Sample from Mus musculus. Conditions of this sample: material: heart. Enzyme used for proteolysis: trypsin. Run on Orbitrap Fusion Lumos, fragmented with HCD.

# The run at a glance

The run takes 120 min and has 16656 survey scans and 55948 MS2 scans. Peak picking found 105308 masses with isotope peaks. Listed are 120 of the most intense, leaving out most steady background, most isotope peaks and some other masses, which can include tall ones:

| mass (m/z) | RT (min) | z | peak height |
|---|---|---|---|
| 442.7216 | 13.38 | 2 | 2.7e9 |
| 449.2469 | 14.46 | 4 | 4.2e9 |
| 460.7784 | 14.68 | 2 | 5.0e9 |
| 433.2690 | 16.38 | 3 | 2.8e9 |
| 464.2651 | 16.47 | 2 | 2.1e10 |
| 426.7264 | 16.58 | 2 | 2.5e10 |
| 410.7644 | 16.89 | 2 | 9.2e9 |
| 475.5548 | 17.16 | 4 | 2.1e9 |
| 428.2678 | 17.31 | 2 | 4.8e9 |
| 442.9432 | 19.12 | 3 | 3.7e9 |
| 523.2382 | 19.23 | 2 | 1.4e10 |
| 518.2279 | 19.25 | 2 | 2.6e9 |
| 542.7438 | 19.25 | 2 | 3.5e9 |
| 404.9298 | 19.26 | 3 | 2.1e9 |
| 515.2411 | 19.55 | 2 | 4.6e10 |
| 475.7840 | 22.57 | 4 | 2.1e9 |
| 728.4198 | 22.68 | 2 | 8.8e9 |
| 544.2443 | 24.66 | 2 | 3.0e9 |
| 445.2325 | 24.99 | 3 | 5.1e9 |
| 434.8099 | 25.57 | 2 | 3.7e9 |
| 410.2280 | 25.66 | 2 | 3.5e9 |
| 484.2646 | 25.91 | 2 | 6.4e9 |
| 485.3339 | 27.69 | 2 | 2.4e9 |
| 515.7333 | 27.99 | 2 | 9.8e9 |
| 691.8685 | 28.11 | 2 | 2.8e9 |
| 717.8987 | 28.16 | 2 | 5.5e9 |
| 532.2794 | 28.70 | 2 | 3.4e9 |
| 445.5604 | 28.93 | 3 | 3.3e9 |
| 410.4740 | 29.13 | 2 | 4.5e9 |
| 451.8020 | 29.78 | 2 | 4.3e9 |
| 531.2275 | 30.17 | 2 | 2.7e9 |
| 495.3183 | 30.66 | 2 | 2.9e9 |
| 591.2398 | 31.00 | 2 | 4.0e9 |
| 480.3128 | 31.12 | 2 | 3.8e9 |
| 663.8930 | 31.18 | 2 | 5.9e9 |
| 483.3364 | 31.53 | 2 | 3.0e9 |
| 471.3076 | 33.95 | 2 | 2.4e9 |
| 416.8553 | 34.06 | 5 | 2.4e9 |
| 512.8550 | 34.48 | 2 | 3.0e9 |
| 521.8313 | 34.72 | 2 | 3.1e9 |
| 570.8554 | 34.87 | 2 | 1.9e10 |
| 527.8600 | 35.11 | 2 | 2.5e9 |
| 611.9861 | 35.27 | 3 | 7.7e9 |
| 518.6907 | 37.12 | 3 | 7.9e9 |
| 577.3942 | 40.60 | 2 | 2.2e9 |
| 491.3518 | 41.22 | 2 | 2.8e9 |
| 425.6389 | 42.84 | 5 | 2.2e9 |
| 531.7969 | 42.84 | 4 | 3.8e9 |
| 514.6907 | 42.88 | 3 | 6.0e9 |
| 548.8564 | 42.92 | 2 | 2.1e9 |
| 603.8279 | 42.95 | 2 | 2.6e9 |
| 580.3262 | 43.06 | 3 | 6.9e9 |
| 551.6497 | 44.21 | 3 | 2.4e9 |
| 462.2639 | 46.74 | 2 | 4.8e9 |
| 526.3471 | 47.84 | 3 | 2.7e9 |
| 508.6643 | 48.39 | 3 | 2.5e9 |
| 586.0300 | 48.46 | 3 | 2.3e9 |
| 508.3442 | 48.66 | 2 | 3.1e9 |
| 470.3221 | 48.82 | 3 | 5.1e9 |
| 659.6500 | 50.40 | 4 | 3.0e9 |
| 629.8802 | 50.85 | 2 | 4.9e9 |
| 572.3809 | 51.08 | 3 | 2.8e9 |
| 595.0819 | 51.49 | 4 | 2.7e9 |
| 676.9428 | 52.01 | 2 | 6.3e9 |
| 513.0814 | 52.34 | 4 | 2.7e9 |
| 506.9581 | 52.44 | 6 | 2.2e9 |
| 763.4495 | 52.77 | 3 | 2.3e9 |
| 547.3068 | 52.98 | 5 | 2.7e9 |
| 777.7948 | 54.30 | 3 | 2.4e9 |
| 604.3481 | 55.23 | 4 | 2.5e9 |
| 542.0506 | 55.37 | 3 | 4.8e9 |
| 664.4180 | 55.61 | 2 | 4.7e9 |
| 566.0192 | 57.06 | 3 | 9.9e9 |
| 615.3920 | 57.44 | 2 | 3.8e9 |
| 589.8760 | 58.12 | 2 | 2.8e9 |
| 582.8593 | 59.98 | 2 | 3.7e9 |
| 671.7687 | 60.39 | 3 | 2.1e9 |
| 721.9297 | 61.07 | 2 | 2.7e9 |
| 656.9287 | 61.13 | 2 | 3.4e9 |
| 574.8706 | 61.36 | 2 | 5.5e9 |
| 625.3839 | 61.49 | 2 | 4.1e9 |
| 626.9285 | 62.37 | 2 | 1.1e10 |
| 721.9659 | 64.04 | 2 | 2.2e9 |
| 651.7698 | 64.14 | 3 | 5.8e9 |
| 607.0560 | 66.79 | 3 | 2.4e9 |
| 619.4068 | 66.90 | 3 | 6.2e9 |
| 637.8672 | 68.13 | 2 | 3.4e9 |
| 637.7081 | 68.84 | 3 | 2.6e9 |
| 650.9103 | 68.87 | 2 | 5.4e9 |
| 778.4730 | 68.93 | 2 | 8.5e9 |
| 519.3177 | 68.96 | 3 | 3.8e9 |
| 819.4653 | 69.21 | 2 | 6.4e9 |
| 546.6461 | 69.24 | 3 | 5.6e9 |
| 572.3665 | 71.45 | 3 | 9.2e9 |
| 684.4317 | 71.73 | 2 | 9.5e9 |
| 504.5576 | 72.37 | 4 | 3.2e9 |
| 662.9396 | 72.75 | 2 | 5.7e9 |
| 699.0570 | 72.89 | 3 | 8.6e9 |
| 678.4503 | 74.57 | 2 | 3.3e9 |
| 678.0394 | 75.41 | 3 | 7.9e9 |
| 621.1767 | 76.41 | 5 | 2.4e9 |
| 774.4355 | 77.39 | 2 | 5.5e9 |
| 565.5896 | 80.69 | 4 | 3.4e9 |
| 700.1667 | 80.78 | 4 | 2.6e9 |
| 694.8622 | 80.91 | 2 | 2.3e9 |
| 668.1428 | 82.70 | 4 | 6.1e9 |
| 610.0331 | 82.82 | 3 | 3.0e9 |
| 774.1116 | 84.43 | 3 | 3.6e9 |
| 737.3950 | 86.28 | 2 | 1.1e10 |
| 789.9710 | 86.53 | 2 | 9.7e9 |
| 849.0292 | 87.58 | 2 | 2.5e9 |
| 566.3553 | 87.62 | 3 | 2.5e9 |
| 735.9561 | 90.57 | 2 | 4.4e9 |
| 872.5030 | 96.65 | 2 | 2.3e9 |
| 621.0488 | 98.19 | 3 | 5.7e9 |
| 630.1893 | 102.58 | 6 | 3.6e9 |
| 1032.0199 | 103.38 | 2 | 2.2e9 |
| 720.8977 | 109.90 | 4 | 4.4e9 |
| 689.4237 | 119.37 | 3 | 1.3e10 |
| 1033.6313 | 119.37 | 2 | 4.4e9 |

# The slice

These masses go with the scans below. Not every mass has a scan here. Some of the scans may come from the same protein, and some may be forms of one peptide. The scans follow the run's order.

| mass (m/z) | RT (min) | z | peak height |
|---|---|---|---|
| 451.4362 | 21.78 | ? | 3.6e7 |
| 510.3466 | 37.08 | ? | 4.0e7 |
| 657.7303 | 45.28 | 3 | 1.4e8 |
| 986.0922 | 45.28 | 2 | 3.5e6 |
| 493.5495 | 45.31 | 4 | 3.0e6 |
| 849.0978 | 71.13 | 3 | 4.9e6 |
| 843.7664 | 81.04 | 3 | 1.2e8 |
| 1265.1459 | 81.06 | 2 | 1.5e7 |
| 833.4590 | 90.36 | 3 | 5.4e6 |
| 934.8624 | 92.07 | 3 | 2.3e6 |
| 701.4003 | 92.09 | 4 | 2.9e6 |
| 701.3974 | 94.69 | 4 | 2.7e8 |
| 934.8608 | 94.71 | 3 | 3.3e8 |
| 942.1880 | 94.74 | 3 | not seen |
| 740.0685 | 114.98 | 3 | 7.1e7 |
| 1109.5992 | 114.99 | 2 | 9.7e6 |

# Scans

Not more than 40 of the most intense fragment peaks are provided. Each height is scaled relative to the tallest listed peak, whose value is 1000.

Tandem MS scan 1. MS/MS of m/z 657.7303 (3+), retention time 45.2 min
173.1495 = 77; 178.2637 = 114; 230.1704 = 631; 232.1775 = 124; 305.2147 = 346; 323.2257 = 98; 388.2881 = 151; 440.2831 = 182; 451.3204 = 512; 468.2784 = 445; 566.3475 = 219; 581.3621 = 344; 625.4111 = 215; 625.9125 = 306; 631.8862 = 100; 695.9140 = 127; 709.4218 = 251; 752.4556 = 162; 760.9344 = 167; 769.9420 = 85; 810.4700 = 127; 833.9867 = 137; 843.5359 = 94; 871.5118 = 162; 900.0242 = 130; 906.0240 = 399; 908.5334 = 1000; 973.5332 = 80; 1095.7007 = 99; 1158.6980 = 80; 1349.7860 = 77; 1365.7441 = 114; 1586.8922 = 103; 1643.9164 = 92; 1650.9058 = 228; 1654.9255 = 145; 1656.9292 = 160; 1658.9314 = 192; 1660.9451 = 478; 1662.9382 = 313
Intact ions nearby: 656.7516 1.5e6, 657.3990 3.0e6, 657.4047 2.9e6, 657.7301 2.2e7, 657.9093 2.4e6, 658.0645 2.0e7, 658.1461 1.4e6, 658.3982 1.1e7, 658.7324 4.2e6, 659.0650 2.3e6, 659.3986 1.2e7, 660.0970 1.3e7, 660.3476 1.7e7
Assignment: (+304.21)-YLQTYK(+304.21)DK(+304.21)
P(correct): 0.99
Ion assignments:
* 451.32 = y1+
* 468.28 = b1+
* 305.21 = whole tag
* 581.36 = b2+
* 709.42 = b3+
* 566.35 = y2+
* 440.28 = a1+
* 760.93 = b7++
* 752.46 = y7++
* 810.47 = b4+
* 695.91 = y6++
* 631.89 = y5++
* 973.53 = b5+

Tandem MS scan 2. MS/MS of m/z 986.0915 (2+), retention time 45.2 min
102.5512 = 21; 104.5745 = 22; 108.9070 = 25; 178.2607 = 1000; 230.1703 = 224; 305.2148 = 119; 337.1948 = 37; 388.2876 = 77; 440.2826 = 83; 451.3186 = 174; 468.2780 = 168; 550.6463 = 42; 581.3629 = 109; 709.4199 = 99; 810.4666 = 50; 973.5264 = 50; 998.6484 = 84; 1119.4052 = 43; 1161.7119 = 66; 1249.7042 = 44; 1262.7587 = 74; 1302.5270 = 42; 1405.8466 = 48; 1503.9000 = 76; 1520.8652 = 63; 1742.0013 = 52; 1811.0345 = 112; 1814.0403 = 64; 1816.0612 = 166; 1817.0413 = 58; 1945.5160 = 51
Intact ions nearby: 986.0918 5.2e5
The same neutral mass as scan 1, at another charge and at about the same time. Shared peaks include that scan's b1+, b2+, b3+, b4+, b5+ and y1+.
Assignment: (+304.21)-YLQTYK(+304.21)DK(+304.21)
P(correct): 0.99
Ion assignments:
* 451.32 = y1+
* 468.28 = b1+
* 305.21 = whole tag
* 581.36 = b2+
* 709.42 = b3+
* 998.65 = y3+
* 440.28 = a1+
* 1503.90 = y7+
* 1262.76 = y5+
* 1161.71 = y4+
* 1520.87 = b7+
* 810.47 = b4+
* 973.53 = b5+

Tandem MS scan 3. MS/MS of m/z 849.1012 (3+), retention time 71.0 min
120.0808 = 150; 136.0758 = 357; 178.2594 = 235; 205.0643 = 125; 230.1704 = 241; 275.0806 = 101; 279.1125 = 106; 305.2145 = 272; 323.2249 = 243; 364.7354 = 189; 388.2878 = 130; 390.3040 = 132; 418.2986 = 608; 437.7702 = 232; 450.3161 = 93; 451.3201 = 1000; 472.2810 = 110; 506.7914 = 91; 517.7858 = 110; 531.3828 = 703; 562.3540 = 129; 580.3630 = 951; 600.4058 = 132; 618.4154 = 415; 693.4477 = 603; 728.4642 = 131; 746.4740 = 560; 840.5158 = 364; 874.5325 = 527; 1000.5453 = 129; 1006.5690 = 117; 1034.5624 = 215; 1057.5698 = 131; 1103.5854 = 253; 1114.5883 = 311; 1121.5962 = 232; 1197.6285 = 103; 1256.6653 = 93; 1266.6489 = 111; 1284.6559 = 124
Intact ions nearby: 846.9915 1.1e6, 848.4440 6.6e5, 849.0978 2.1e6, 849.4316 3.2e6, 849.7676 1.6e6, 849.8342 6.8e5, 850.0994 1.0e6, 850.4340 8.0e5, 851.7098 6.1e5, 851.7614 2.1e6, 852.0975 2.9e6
Assignment: (+304.21)-LLSQQC(+57.02)SYM(+15.99)GGC(+57.02)FLEK(+304.21)
P(correct): 0.99
Ion assignments:
* 451.32 = y1+
* 580.36 = y2+
* 531.38 = b2+
* 418.30 = b1+
* 693.45 = y3+
* 746.47 = b4+
* 874.53 = b5+
* 618.42 = b3+
* 840.52 = y4+
* 136.08 = immonium Y
* 1114.59 = y7+
* 305.21 = whole tag
* 1103.59 = b7-H2O+
* 1121.60 = b7+
* 1034.56 = b6+
* 120.08 = immonium F
* 600.41 = b3-H2O+
* 390.30 = a1+
* 1057.57 = y6+
* 728.46 = b4-H2O+
* 562.35 = y2-H2O+
* 1000.55 = y5+
* 205.06 = int(M(+15.99)G)
* 1284.66 = b8+
* 1006.57 = a6+
* 1266.65 = b8-H2O+
* 1197.63 = y8-CH4SO+
* 275.08 = int(GGC(+57.02))
* 1256.67 = a8+

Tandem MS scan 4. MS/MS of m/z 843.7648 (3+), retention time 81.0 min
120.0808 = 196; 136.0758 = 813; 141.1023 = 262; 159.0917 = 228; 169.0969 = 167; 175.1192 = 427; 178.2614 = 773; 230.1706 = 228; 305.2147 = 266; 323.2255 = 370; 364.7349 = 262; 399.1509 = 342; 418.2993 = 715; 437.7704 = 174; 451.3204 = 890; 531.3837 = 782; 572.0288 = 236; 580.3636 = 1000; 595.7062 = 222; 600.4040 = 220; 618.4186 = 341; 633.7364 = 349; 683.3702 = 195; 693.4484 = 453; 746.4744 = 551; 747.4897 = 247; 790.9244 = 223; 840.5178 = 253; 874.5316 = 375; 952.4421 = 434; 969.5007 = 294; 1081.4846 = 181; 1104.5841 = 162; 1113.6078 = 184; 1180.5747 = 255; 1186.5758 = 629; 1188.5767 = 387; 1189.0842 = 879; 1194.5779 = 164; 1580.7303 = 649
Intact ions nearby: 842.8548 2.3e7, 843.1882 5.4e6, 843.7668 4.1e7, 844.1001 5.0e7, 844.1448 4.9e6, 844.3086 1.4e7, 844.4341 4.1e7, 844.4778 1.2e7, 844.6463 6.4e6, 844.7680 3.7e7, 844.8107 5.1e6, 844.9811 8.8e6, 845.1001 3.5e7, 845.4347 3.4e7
Compared with scan 3, the neutral mass is about 16.01 Da lighter. Recurring here: scan 3's b2+, b3+, b4+, b5+, y1+, y2+, y3+ and y4+.
Assignment: (+304.21)-LLSQQC(+57.02)SYMGGC(+57.02)FLEK(+304.21)
P(correct): 0.99
Ion assignments:
* 580.36 = y2+
* 451.32 = y1+
* 136.08 = immonium Y
* 531.38 = b2+
* 418.30 = b1+
* 746.47 = b4+
* 693.45 = y3+
* 874.53 = b5+
* 618.42 = b3+
* 305.21 = whole tag
* 840.52 = y4+
* 600.40 = b3-H2O+
* 120.08 = immonium F

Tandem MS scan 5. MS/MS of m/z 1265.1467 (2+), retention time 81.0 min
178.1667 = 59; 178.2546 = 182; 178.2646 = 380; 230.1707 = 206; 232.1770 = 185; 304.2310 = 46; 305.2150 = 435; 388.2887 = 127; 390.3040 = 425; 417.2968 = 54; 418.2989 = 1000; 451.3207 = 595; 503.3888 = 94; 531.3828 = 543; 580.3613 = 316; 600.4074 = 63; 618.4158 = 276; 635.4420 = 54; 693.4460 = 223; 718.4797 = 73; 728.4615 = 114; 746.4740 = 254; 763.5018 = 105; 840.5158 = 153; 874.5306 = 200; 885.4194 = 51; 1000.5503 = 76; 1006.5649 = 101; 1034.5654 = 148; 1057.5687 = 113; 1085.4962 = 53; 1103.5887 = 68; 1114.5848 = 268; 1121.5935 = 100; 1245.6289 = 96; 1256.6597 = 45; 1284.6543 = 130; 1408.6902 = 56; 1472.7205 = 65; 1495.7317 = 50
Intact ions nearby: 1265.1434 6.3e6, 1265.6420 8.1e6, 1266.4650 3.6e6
Same neutral mass as scan 4, at another charge and at about the same time. Shared peaks include scan 4's b2+, b3+, b4+, b5+, y1+, y2+, y3+ and y4+.
Assignment: (+304.21)-LLSQQC(+57.02)SYMGGC(+57.02)FLEK(+304.21)
P(correct): 0.99
Ion assignments:
* 418.30 = b1+
* 451.32 = y1+
* 531.38 = b2+
* 305.22 = whole tag
* 390.30 = a1+
* 580.36 = y2+
* 618.42 = b3+
* 1114.58 = y7+
* 746.47 = b4+
* 693.45 = y3+
* 874.53 = b5+
* 840.52 = y4+
* 1034.57 = b6+
* 1284.65 = b8+
* 728.46 = b4-H2O+
* 1057.57 = y6+
* 1006.56 = a6+
* 1121.59 = b7+
* 1245.63 = y8+
* 503.39 = a2+
* 1000.55 = y5+
* 718.48 = a4+
* 1103.59 = b7-H2O+
* 1472.72 = b10+
* 600.41 = b3-H2O+
* 1408.69 = y9+
* 1495.73 = y10+
* 1256.66 = a8+

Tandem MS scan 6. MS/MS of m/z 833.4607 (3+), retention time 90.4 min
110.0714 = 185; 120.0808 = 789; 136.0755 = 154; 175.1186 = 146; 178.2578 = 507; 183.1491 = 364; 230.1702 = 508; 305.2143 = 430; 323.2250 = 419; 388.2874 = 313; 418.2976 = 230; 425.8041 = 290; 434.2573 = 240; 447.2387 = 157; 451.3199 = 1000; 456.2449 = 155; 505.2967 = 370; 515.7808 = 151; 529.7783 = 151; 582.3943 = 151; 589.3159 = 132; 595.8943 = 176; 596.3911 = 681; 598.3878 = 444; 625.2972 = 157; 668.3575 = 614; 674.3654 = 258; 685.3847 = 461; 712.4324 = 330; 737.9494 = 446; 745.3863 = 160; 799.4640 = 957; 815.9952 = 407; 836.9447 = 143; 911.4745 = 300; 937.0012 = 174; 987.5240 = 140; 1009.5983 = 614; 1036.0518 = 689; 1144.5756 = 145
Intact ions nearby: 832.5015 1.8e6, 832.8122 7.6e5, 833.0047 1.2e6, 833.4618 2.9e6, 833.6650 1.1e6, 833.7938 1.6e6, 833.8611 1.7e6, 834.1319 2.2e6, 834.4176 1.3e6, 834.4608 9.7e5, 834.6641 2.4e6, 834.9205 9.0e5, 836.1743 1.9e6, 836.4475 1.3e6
Assignment: EAYK(+304.21)DFFGINPISNFK(+304.21)
P(correct): 0.90
Ion assignments:
* 451.32 = y1+
* 799.46 = y4+
* 120.08 = immonium F
* 1009.60 = y6+
* 598.39 = y2+
* 305.21 = whole tag
* 712.43 = y3+
* 911.47 = b5+
* 745.39 = b10++
* 447.24 = b5-H2O++
* 456.24 = b5++
* 136.08 = immonium Y
* 529.78 = b6++

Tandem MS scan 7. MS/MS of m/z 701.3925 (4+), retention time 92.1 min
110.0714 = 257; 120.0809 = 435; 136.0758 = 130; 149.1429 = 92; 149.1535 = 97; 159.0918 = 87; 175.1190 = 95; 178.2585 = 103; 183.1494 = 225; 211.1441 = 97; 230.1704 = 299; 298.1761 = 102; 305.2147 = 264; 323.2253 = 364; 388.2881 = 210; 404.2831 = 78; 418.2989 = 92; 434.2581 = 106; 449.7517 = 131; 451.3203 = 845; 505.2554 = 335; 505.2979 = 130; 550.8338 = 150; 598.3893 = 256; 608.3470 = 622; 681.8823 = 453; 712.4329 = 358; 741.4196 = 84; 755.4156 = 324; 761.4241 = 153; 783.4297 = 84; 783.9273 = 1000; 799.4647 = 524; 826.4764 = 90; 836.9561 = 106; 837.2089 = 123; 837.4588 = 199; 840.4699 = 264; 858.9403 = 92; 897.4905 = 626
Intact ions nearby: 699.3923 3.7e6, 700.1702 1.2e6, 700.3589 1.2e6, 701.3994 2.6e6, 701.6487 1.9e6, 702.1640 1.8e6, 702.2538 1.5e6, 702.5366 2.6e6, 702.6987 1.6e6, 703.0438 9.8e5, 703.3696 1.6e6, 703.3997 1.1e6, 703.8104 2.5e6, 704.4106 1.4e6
Relative to scan 6, the neutral mass is about 304.18 Da heavier. Recurring here: scan 6's y1+, y2+, y3+ and y4+. Moved by the same mass, divided by the ion's charge: that scan's b5++ to 608.35, b6++ to 681.88, b10++ to 897.49.
Assignment: (+304.21)-EAYK(+304.21)DFFGINPISNFK(+304.21)
P(correct): 0.90
Ion assignments:
* 783.93 = b8++
* 451.32 = y1+
* 897.49 = b10++
* 608.35 = b5++
* 799.46 = y4+
* 681.88 = b6++
* 120.08 = immonium F
* 712.43 = y3+
* 755.42 = b7++
* 840.47 = b9++
* 305.21 = whole tag
* 598.39 = y2+
* 183.15 = int(PI-CO)
* 550.83 = b4++
* 136.08 = immonium Y
* 505.30 = b2+
* 434.26 = b1+
* 298.18 = int(PIS)
* 211.14 = int(PI)

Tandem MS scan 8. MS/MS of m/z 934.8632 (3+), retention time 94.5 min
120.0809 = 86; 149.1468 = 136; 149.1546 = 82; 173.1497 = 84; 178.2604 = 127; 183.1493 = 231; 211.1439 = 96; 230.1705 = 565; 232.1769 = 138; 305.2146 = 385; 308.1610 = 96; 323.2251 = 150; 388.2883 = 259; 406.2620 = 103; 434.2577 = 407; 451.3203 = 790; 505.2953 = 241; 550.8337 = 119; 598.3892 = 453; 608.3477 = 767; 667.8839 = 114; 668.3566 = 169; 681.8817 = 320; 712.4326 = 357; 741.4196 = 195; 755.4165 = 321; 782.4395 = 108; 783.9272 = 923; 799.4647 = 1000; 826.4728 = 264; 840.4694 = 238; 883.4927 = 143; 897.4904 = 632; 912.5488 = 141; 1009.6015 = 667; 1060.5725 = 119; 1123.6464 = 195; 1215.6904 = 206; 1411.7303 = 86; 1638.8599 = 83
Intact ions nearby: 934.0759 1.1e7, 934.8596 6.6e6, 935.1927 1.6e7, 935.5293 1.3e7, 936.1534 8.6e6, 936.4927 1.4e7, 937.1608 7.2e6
The same neutral mass as scan 7, at another charge, but 2 min later. Shared peaks include that scan's b7++, b8++, b9++, b10++, y1+, y2+, y3+ and y4+.
Assignment: (+304.21)-EAYK(+304.21)DFFGINPISNFK(+304.21)
P(correct): 0.99
Ion assignments:
* 799.46 = y4+
* 783.93 = b8++
* 451.32 = y1+
* 608.35 = b5++
* 1009.60 = y6+
* 897.49 = b10++
* 598.39 = y2+
* 434.26 = b1+
* 305.21 = whole tag
* 712.43 = y3+
* 755.42 = b7++
* 681.88 = b6++
* 505.30 = b2+
* 840.47 = b9++
* 183.15 = int(PI-CO)
* 1215.69 = b5+
* 1123.65 = y7+
* 668.36 = b3+
* 912.55 = y5+
* 550.83 = b4++
* 782.44 = y4-NH3+
* 406.26 = a1+
* 211.14 = int(PI)
* 120.08 = immonium F

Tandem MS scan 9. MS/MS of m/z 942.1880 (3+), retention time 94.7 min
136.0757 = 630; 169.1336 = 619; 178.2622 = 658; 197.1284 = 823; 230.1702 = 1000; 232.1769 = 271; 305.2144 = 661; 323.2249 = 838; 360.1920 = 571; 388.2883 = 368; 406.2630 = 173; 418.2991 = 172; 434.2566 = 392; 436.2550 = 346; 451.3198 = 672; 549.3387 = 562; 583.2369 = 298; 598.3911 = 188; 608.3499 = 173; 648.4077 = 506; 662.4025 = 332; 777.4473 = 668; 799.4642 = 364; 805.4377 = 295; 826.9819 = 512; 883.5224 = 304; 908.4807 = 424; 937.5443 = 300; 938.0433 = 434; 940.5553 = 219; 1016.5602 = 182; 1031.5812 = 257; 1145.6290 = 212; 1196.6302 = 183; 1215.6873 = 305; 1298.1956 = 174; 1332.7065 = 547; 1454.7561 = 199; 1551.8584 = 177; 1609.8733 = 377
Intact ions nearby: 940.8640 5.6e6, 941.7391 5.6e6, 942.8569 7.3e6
Assignment: no confident match

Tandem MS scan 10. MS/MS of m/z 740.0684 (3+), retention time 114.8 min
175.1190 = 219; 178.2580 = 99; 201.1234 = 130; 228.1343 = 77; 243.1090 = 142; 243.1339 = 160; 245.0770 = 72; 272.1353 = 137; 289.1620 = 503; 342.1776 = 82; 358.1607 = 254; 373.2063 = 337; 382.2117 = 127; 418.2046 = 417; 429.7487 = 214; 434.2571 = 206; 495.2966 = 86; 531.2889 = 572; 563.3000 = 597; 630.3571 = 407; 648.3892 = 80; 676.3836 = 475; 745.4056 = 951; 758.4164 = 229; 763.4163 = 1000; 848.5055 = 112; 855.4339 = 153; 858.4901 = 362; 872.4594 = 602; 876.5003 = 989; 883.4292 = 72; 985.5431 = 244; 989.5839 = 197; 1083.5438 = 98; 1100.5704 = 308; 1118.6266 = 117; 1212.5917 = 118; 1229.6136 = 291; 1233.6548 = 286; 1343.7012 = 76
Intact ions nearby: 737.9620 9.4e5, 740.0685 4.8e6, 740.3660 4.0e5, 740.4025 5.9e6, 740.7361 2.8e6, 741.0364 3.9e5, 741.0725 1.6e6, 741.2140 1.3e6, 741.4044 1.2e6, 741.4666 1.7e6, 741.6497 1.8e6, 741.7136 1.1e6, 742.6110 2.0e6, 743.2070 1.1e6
Assignment: (+304.21)-EEISLLEDLNQVIENR
P(correct): 0.99
Ion assignments:
* 763.42 = b4+
* 876.50 = b5+
* 745.41 = b4-H2O+
* 872.46 = y7+
* 563.30 = b2+
* 531.29 = y4+
* 289.16 = y2+
* 676.38 = b3+
* 418.20 = y3+
* 630.36 = y5+
* 858.49 = b5-H2O+
* 1100.57 = y9+
* 1229.61 = y10+
* 1233.65 = b8+
* 358.16 = int(LED)
* 985.54 = y8+
* 758.42 = y6+
* 175.12 = y1+
* 434.26 = b1+
* 989.58 = b6+
* 243.13 = int(EI)
* 855.43 = y7-NH3+
* 243.11 = int(NQ)
* 272.14 = y2-NH3+
* 201.12 = int(IS)
* 1212.59 = y10-NH3+
* 1118.63 = b7+
* 848.51 = a5+
* 1083.54 = y9-NH3+
* 342.18 = int(NQV)
* 648.39 = a3+
* 228.13 = int(LN)
* 245.08 = int(ED)

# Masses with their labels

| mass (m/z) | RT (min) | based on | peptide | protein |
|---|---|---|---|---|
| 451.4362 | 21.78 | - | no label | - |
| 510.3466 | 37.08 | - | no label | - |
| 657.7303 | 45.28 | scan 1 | (+304.21)-YLQTYK(+304.21)DK(+304.21) | Srl |
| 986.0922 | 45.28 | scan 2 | (+304.21)-YLQTYK(+304.21)DK(+304.21) | Srl |
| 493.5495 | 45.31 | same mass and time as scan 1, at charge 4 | (+304.21)-YLQTYK(+304.21)DK(+304.21) | Srl |
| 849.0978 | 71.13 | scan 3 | (+304.21)-LLSQQC(+57.02)SYM(+15.99)GGC(+57.02)FLEK(+304.21) | Srl |
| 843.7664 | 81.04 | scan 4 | (+304.21)-LLSQQC(+57.02)SYMGGC(+57.02)FLEK(+304.21) | Srl |
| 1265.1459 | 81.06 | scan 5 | (+304.21)-LLSQQC(+57.02)SYMGGC(+57.02)FLEK(+304.21) | Srl |
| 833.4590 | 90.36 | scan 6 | EAYK(+304.21)DFFGINPISNFK(+304.21) | Srl |
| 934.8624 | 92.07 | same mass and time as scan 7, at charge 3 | (+304.21)-EAYK(+304.21)DFFGINPISNFK(+304.21) | Srl |
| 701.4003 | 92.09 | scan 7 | (+304.21)-EAYK(+304.21)DFFGINPISNFK(+304.21) | Srl |
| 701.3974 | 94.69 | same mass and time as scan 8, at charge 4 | (+304.21)-EAYK(+304.21)DFFGINPISNFK(+304.21) | Srl |
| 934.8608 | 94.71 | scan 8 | (+304.21)-EAYK(+304.21)DFFGINPISNFK(+304.21) | Srl |
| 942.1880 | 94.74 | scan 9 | no label | - |
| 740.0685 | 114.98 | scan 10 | (+304.21)-EEISLLEDLNQVIENR | Srl |
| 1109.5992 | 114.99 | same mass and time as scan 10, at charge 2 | (+304.21)-EEISLLEDLNQVIENR | Srl |

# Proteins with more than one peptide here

- Scans 1, 2, 3, 4, 5, 6, 7, 8 and 10: 4 peptides of Sarcalumenin (Srl, Q7TQ48). These scans cover residues 309-324, 349-356 and 398-429 of its 472 residues.